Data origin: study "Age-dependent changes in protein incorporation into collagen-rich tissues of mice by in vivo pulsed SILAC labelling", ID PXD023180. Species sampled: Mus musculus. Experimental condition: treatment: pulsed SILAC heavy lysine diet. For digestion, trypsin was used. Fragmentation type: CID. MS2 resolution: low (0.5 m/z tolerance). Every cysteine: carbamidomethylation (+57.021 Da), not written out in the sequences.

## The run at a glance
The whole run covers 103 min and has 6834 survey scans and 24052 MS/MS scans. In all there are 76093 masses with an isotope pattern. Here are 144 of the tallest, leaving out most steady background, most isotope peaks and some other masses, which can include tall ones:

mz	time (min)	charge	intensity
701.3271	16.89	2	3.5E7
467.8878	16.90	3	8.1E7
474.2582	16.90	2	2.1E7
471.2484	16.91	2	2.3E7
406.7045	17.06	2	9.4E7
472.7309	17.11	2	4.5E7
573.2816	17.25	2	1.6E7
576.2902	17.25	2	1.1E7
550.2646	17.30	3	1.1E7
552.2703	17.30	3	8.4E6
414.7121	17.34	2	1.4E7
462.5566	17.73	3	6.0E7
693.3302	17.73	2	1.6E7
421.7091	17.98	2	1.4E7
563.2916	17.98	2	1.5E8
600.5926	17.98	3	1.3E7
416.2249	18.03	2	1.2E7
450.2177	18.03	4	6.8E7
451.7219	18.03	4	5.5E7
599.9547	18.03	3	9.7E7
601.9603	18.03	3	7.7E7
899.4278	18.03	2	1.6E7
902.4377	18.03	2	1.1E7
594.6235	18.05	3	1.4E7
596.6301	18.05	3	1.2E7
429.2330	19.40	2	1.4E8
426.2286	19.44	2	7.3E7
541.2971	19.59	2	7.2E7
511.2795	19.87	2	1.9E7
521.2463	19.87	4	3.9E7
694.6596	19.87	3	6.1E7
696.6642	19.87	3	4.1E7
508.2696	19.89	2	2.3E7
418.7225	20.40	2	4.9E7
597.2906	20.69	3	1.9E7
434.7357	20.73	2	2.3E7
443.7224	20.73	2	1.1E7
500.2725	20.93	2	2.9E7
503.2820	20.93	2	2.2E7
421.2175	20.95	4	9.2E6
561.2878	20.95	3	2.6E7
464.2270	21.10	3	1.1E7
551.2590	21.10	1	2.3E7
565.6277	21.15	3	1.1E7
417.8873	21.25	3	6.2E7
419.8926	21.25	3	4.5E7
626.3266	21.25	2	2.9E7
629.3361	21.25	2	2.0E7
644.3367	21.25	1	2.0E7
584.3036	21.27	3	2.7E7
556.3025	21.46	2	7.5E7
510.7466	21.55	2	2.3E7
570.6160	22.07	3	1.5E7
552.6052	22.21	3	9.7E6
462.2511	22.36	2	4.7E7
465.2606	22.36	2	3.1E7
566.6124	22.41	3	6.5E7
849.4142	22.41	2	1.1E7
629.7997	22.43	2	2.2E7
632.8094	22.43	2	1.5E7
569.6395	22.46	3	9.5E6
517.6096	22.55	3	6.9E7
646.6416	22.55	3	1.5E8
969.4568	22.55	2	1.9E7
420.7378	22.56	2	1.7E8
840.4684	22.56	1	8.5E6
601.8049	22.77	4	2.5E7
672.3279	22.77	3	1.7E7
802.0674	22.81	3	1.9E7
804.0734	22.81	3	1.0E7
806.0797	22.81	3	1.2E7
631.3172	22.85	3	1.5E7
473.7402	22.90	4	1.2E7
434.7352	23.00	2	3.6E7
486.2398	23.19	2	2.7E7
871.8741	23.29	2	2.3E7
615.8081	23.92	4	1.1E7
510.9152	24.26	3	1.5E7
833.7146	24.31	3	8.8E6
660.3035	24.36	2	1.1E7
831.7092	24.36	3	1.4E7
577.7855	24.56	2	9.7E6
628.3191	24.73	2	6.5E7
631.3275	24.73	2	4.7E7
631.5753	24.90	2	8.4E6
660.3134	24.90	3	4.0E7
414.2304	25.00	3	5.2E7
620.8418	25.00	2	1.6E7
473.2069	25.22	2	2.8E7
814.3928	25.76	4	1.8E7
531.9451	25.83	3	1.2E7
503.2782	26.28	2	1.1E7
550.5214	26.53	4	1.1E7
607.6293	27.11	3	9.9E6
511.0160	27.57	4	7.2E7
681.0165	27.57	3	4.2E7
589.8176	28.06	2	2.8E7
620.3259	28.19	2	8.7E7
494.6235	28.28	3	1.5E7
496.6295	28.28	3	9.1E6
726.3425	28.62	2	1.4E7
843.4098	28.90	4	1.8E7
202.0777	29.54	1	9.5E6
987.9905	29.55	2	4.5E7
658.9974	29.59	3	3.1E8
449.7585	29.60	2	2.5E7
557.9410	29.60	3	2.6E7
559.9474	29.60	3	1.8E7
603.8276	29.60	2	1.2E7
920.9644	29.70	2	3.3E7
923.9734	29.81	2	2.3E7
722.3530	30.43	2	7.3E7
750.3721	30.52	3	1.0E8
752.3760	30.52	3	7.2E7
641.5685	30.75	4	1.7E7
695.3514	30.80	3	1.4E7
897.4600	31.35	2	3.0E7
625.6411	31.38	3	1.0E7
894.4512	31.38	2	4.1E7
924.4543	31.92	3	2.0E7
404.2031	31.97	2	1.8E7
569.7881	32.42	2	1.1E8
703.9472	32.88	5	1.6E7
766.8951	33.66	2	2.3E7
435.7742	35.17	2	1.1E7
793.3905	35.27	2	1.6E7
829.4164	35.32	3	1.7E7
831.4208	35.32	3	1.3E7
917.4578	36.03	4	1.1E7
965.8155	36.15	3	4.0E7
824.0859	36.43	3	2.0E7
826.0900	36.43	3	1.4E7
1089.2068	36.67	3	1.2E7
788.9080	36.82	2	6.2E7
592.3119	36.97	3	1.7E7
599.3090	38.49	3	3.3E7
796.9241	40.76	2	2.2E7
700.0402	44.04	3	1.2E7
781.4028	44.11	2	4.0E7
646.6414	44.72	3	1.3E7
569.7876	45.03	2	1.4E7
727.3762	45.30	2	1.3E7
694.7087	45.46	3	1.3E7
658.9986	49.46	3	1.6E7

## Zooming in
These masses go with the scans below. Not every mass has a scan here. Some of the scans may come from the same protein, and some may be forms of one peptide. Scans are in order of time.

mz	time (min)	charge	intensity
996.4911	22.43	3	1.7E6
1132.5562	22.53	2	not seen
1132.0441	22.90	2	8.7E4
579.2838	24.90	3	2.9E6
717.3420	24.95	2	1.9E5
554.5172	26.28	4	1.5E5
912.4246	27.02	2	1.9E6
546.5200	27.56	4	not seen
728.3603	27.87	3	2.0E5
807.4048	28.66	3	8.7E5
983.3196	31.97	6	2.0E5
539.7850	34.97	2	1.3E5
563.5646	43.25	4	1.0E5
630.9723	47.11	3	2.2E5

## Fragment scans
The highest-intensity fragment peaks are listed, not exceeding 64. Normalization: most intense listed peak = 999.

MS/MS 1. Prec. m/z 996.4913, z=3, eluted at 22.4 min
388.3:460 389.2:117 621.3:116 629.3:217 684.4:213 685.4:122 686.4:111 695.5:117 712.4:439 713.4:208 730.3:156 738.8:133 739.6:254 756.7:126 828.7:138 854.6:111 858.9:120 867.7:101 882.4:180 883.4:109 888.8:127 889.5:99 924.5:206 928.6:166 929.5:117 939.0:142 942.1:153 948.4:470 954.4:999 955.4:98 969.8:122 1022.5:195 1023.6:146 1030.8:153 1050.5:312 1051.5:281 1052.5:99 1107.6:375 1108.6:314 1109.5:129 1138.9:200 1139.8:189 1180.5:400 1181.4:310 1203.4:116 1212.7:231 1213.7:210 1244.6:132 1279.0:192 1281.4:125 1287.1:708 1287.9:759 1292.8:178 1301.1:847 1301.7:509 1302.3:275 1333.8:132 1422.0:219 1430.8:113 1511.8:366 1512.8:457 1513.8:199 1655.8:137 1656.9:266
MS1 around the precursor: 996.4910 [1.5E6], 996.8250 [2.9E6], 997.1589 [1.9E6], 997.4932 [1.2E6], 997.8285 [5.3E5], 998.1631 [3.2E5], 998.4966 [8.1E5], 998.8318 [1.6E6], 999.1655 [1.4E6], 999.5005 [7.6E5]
Interpretation: GPSGERGAP[Oxidation]GPAGPKGSP[Oxidation]GEAGRP[Oxidation]GEAGLP[Oxidation]GAK
Certainty: 35%
Peak labels: y4+ at 388.3 | y4+ M+1 at 389.2 | y7+ at 629.3 | a8+ at 684.4 | b16++ at 695.5 | b8+ at 712.4 | b8+ M+1 at 713.4 | b17++ at 738.8 | y16++ at 756.7 | y18++ at 828.7 | b29+++ at 867.7 | b10+ at 882.4 | b10+ M+1 at 883.4 | b20++ at 888.8 | y10+ at 928.6 | y10+ M+1 at 929.5 | y21++ at 969.8 | b23++ at 1030.8 | b12+ at 1050.5 | b13+ at 1107.6 | b13+ M+1 at 1108.6 | y25++ at 1138.9 | b26++ at 1180.5 | y13+ at 1212.7 | y13+ M+1 at 1213.7 | b28++ at 1244.6 | b29++ at 1301.1 | y16+ at 1511.8 | y18+ at 1655.8

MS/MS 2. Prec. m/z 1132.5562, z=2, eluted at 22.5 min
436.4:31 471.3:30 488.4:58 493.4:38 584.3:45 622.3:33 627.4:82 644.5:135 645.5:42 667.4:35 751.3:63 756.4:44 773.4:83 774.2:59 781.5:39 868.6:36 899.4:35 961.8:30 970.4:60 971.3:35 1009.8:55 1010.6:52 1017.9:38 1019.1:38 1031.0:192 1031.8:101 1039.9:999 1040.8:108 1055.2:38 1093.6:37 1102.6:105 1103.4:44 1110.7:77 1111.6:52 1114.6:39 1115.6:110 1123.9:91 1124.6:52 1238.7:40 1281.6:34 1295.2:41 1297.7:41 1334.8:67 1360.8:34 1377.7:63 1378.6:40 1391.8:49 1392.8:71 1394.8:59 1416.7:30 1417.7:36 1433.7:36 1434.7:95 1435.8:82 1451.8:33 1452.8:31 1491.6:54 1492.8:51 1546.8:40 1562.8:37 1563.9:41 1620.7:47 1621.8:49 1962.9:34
Interpretation: GEP[Oxidation]GATGVQGPP[Oxidation]GPAGEEGKRGAR
Certainty: 30%
Peak labels: y6-NH3+ at 627.4 | y6+ at 644.5 | y6+ M+1 at 645.5 | b8-H2O+ at 667.4 | y7-NH3+ at 756.4 | y7+ at 773.4 | y18++ at 868.6 | y22++ at 1039.9 | y11-NH3+ at 1110.7 | y11-NH3+ M+1 at 1111.6 | precursor-H2O++ at 1123.9 | y13+ at 1297.7 | a16+ at 1334.8 | y14-NH3+ at 1377.7 | y14-NH3+ M+1 at 1378.6 | y14+ at 1394.8 | y15-H2O+ at 1433.7 | y15-NH3+ at 1434.7 | y15-NH3+ M+1 at 1435.8 | y15+ at 1451.8 | y15+ M+1 at 1452.8 | b17+ at 1491.6 | b17+ M+1 at 1492.8 | y16-NH3+ at 1562.8 | y16-NH3+ M+1 at 1563.9 | b18+ at 1620.7 | b18+ M+1 at 1621.8

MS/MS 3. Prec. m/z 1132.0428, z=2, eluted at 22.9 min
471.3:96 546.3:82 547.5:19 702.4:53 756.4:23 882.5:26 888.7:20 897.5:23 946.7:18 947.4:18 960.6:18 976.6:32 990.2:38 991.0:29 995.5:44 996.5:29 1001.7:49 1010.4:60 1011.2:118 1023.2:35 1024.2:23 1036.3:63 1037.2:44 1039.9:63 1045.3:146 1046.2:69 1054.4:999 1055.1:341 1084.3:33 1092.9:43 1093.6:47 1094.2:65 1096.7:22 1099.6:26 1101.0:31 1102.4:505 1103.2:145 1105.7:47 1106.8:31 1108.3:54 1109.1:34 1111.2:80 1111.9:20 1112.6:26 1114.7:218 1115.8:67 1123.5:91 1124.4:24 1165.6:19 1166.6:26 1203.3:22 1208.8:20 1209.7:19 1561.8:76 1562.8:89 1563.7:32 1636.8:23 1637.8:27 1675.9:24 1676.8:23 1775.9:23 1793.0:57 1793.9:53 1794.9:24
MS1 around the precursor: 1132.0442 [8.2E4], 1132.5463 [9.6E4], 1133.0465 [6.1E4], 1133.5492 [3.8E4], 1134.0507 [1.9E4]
Interpretation: GARGEP[Oxidation]GPSGLP[Oxidation]GPP[Oxidation]GERGGP[Oxidation]GSR
Certainty: 65%
Peak labels: b5+ at 471.3 | y6+ at 546.3 | y6+ M+1 at 547.5 | y7+ at 702.4 | b10+ at 882.5 | y21++ at 990.2 | b11+ at 995.5 | b11+ M+1 at 996.5 | b23++ at 1045.3 | b13+ at 1165.6 | b17+ at 1561.8 | b17+ M+1 at 1562.8 | y19-NH3+ at 1775.9 | y19+ at 1793.0 | y19+ M+1 at 1793.9

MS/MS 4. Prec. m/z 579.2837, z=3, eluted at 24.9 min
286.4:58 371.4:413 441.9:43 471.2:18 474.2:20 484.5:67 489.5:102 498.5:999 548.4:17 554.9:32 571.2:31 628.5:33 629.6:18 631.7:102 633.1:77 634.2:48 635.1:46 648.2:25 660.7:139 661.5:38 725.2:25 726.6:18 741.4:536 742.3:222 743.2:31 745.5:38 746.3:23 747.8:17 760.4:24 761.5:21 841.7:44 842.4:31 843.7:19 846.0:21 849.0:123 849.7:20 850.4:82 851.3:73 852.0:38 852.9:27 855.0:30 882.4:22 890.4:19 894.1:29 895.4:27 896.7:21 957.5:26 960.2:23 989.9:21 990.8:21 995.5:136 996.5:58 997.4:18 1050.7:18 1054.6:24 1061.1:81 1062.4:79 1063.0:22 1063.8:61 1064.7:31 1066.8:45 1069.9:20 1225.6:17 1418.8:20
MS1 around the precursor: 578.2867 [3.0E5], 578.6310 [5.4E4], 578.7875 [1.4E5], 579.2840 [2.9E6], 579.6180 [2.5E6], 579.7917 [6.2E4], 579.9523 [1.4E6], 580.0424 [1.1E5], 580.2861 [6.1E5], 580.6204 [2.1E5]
Interpretation: GARGEP[Oxidation]GPSGLP[Oxidation]GPP[Oxidation]GER
Certainty: 40%
Peak labels: y7++ at 371.4 | b10++ at 441.9 | b5+ at 471.2 | y4+ at 474.2 | b11-H2O++ at 489.5 | b11++ at 498.5 | y5+ at 571.2 | y6+ at 628.5 | y6+ M+1 at 629.6 | b14++ at 631.7 | y7+ at 741.4 | y7+ M+1 at 742.3 | b10+ at 882.4 | b11+ at 995.5 | b11+ M+1 at 996.5

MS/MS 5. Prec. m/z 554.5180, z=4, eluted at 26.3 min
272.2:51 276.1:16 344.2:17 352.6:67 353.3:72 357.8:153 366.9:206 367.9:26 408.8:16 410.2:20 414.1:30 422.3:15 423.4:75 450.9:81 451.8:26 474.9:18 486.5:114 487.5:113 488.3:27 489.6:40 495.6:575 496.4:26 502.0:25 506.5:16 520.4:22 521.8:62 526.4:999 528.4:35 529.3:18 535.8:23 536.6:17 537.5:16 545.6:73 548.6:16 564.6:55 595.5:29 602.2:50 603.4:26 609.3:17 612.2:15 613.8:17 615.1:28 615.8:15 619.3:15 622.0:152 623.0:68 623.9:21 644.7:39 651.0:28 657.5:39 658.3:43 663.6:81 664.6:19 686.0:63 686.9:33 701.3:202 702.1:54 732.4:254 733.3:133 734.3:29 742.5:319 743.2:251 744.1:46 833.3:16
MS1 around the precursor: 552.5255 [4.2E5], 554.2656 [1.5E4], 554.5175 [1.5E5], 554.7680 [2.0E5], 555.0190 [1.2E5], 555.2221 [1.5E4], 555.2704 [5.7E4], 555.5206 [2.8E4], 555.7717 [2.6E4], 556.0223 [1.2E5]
Interpretation: GGP[Oxidation]GSRGFP[Oxidation]GADGVAGP[Oxidation]KGPSGER
Certainty: 75%
Peak labels: b8++ at 366.9 | y9++ at 450.9 | y10++ at 486.5 | y16+++ at 495.6 | y6+ at 602.2 | y6+ M+1 at 603.4 | y13++ at 622.0 | b15++ at 658.3 | y21+++ at 663.6 | y15++ at 686.0 | y22+++ at 701.3 | b8+ at 732.4 | b8+ M+1 at 733.3 | y16++ at 742.5 | b17++ at 743.2

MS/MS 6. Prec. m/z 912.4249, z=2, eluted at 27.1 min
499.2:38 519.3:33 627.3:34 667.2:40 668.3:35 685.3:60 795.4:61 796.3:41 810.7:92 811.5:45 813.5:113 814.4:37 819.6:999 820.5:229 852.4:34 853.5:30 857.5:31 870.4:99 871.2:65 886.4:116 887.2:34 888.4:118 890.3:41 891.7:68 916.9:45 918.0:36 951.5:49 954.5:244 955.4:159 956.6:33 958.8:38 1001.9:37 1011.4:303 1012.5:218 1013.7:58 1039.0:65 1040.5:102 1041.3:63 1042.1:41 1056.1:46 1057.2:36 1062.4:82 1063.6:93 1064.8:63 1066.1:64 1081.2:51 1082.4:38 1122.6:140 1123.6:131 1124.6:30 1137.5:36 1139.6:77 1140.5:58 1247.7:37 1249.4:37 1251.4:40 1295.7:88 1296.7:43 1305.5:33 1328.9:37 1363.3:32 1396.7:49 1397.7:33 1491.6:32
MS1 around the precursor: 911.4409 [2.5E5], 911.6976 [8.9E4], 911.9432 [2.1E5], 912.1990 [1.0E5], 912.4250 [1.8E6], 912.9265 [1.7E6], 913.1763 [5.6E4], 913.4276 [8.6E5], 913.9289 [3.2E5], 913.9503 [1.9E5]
Interpretation: GEP[Oxidation]GATGVQGPP[Oxidation]GPAGEEGK
Certainty: 75%
Peak labels: y5+ at 519.3 | b8-H2O+ at 667.2 | b8+ at 685.3 | b9-H2O+ at 795.4 | y18-H2O++ at 810.7 | b9+ at 813.5 | b9+ M+1 at 814.4 | y18++ at 819.6 | b10-H2O+ at 852.4 | y9+ at 857.5 | b10+ at 870.4 | b10+ M+1 at 871.2 | y10+ at 954.5 | y10+ M+1 at 955.4 | y11+ at 1011.4 | y11+ M+1 at 1012.5 | b12-H2O+ at 1062.4 | b12-NH3+ at 1063.6 | y12-NH3+ at 1122.6 | b13+ at 1137.5 | y12+ at 1139.6 | y12+ M+1 at 1140.5 | y14+ at 1295.7 | y14+ M+1 at 1296.7 | b15+ at 1305.5 | y15+ at 1396.7 | y15+ M+1 at 1397.7 | b17+ at 1491.6

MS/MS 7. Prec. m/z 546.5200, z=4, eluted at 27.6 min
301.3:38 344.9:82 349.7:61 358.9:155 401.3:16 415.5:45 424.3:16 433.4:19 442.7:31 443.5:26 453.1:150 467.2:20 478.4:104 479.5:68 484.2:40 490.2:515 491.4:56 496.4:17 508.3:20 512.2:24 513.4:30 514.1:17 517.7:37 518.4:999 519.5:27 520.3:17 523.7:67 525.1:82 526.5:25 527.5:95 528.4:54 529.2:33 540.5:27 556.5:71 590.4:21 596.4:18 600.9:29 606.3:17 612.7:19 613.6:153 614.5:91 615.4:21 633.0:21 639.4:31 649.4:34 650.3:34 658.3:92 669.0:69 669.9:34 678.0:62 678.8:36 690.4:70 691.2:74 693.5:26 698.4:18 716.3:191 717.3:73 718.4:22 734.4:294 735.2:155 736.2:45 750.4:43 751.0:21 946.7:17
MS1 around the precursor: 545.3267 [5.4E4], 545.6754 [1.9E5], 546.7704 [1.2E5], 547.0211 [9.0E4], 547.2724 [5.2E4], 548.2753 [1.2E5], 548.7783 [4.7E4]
Interpretation: GGPGSRGFP[Oxidation]GADGVAGPKGPSGER
Certainty: 90%
Peak labels: b8++ at 358.9 | y10++ at 478.4 | y16+++ at 490.2 | b6+ at 512.2 | y14++ at 649.4 | y21+++ at 658.3 | y15++ at 678.0 | b8+ at 716.3 | b8+ M+1 at 717.3 | y16++ at 734.4

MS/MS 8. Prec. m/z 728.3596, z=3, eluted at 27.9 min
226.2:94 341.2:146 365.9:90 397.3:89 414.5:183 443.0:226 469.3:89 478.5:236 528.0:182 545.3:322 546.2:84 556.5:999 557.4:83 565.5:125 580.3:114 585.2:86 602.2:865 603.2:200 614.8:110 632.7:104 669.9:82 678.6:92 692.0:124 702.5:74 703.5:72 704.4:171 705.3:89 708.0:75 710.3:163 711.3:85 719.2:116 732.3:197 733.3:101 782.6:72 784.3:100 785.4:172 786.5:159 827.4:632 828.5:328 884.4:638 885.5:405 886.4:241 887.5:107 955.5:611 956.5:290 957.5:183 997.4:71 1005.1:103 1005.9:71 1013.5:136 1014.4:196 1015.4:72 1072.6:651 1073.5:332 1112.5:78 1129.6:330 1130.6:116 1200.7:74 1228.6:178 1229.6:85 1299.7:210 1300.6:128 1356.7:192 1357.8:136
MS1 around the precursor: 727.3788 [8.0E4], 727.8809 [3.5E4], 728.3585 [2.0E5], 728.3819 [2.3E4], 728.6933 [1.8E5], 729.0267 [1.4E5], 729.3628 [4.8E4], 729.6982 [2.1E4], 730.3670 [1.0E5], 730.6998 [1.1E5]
Interpretation: GGP[Oxidation]GSRGFPGADGVAGPKGPSGER
Certainty: 65%
Peak labels: y9++ at 443.0 | y5+ at 545.3 | y5+ M+1 at 546.2 | y12++ at 556.5 | b13++ at 565.5 | b7+ at 585.2 | y6+ at 602.2 | y6+ M+1 at 603.2 | b14++ at 614.8 | b16-H2O++ at 669.9 | a8+ at 704.4 | b8+ at 732.3 | b8+ M+1 at 733.3 | b18-H2O++ at 782.6 | y8+ at 827.4 | y9+ at 884.4 | y9+ M+1 at 885.5 | y10+ at 955.5 | y10+ M+1 at 956.5 | b23++ at 1005.1 | b12+ at 1072.6 | b12+ M+1 at 1073.5 | b13-NH3+ at 1112.5 | b13+ at 1129.6 | b13+ M+1 at 1130.6 | b14+ at 1228.6 | b14+ M+1 at 1229.6 | b15+ at 1299.7 | b15+ M+1 at 1300.6 | b16+ at 1356.7 | b16+ M+1 at 1357.8

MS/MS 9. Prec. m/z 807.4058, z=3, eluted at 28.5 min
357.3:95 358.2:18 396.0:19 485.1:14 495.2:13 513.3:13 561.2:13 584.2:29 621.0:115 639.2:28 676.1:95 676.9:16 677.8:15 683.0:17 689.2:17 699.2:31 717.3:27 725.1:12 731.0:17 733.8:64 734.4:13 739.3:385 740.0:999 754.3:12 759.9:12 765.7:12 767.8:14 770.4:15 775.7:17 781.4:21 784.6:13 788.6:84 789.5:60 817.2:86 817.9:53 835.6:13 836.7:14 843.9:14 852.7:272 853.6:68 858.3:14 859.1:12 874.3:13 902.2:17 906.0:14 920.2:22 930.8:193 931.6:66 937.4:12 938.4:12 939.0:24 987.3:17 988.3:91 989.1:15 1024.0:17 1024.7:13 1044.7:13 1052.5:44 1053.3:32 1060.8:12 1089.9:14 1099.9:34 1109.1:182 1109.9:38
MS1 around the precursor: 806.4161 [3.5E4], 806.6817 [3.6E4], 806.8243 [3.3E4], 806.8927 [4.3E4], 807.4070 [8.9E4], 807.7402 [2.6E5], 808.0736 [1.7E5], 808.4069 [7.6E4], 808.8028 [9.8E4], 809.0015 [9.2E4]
Interpretation: GFP[Oxidation]GADGVAGPKGPSGERGAP[Oxidation]GPAGPK
Certainty: 55%
Runners-up: GFP[Oxidation]GADGVAGPKGPSGERGAPGP[Oxidation]AGPK (confidence 10%); GFP[Oxidation]GADGVAGPKGPSGERGAPGPAGP[Oxidation]K (confidence 5%)
The fragments leave the site open.
Peak labels (first sequence): b4-H2O+ at 357.3 | b4-H2O+ M+1 at 358.2 | y21+++ at 621.0 | y7+ at 639.2 | y15++ or b16-H2O++ at 676.1 | b8-H2O+ at 699.2 | b8+ at 717.3 | y16++ at 740.0 | y17++ or y26+++ at 788.6 | y18++ at 817.2 | y19++ at 852.7 | y21++ at 930.8 | b21-H2O++ at 939.0 | y22++ at 988.3

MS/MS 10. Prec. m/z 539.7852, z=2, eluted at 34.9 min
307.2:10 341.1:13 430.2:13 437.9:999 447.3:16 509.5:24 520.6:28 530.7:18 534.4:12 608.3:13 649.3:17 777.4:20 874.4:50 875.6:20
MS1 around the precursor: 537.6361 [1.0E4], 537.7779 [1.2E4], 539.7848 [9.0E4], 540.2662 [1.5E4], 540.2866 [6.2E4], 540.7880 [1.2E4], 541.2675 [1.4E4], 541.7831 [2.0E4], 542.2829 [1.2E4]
Interpretation: GFPGADGVAGPK[Label:13C(6)]
Certainty: 90%
Peak labels: y3+ at 307.2 | b4-H2O+ at 341.1 | b5+ at 430.2 | y10++ at 437.9 | y10+ at 874.4 | y10+ M+1 at 875.6

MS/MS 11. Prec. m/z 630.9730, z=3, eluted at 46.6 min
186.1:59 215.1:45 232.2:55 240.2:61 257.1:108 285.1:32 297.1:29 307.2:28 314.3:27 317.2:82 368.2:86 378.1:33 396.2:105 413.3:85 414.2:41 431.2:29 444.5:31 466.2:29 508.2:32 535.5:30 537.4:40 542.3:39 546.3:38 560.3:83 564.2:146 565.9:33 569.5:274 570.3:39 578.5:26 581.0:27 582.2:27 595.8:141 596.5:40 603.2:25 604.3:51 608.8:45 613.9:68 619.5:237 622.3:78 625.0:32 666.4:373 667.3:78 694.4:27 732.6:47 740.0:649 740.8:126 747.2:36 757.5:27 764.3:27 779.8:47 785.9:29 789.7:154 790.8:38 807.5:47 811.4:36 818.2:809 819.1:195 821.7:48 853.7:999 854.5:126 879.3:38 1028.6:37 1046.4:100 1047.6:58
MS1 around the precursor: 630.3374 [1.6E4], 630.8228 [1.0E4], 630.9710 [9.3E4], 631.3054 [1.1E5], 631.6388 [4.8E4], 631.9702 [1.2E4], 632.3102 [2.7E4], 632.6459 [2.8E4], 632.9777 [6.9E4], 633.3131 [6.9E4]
Interpretation: GQAGVM[Oxidation]GFP[Oxidation]GPKGTAGEP[Oxidation]GK
Certainty: 70%
Peak labels: b2+ at 186.1 | b3+ at 257.1 | b4-NH3+ at 297.1 | y3+ at 317.2 | b5-NH3+ at 396.2 | b5+ at 413.3 | b6-H2O+ at 542.3 | b6+ at 560.3 | y12++ at 564.2 | y18+++ at 569.5 | b13++ at 608.8 | y14++ at 666.4 | y15++ at 740.0 | b8+ at 764.3 | y16++ at 789.7 | y17++ at 818.2 | y18++ at 853.7

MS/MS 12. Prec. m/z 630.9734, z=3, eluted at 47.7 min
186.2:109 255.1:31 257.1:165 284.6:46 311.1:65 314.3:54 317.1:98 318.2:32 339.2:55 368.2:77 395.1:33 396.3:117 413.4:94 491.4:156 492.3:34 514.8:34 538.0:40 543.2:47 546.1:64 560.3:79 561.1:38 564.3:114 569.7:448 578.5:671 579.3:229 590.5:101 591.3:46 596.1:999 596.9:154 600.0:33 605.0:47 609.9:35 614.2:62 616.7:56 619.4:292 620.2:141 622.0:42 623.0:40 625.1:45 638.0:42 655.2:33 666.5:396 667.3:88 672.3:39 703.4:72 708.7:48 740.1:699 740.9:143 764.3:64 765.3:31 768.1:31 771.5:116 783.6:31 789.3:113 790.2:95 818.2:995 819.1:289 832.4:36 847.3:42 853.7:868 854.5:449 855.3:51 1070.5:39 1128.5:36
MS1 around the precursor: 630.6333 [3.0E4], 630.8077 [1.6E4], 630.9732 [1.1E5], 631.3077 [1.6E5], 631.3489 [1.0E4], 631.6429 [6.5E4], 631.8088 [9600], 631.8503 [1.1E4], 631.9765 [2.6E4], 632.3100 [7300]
Interpretation: GQAGVM[Oxidation]GFP[Oxidation]GPKGTAGEP[Oxidation]GK
Certainty: 35%
Peak labels: b2+ or y2-H2O+ at 186.2 | b3+ at 257.1 | b4+ at 314.3 | y3+ at 317.1 | b5-NH3+ at 396.3 | b5+ at 413.4 | b6-NH3+ at 543.2 | b6+ at 560.3 | b6+ M+1 at 561.1 | y12++ at 564.3 | y18+++ at 569.7 | y13++ at 638.0 | y14++ at 666.5 | y15++ at 740.1 | b8+ at 764.3 | b8+ M+1 at 765.3 | y16++ at 789.3 | y17++ at 818.2 | y18++ at 853.7

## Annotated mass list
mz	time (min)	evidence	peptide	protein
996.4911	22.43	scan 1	GPSGERGAP[Oxidation]GPAGPKGSP[Oxidation]GEAGRP[Oxidation]GEAGLP[Oxidation]GAK (only a guess)	Col1a1, if the peptide is right
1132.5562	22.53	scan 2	GEP[Oxidation]GATGVQGPP[Oxidation]GPAGEEGKRGAR (only a guess)	Col1a1, if the peptide is right
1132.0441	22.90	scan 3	GARGEP[Oxidation]GPSGLP[Oxidation]GPP[Oxidation]GERGGP[Oxidation]GSR (uncertain)	Col1a1, if the peptide is right
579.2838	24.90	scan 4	GARGEP[Oxidation]GPSGLP[Oxidation]GPP[Oxidation]GER (only a guess)	Col1a1, if the peptide is right
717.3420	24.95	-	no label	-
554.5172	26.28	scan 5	GGP[Oxidation]GSRGFP[Oxidation]GADGVAGP[Oxidation]KGPSGER (uncertain)	Col1a1, if the peptide is right
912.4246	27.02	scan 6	GEP[Oxidation]GATGVQGPP[Oxidation]GPAGEEGK (uncertain)	Col1a1, if the peptide is right
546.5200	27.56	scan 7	GGPGSRGFP[Oxidation]GADGVAGPKGPSGER	Col1a1
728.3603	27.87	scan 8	GGP[Oxidation]GSRGFPGADGVAGPKGPSGER (uncertain)	Col1a1, if the peptide is right
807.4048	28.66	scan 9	GFP[Oxidation]GADGVAGPKGPSGERGAP[Oxidation]GPAGPK (uncertain)	Col1a1, if the peptide is right
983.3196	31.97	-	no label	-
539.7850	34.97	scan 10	GFPGADGVAGPK[Label:13C(6)]	Col1a1
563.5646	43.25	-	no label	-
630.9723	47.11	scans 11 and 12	GQAGVM[Oxidation]GFP[Oxidation]GPKGTAGEP[Oxidation]GK (uncertain)	Col1a1, if the peptide is right

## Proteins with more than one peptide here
- Scans 7 and 10: 2 peptides of Collagen alpha-1(I) chain (Col1a1, P11087). These scans cover residues 477-500 of its 1453 residues. Scans 1, 2, 3, 4, 5, 6, 8, 9, 11 and 12 may belong here too.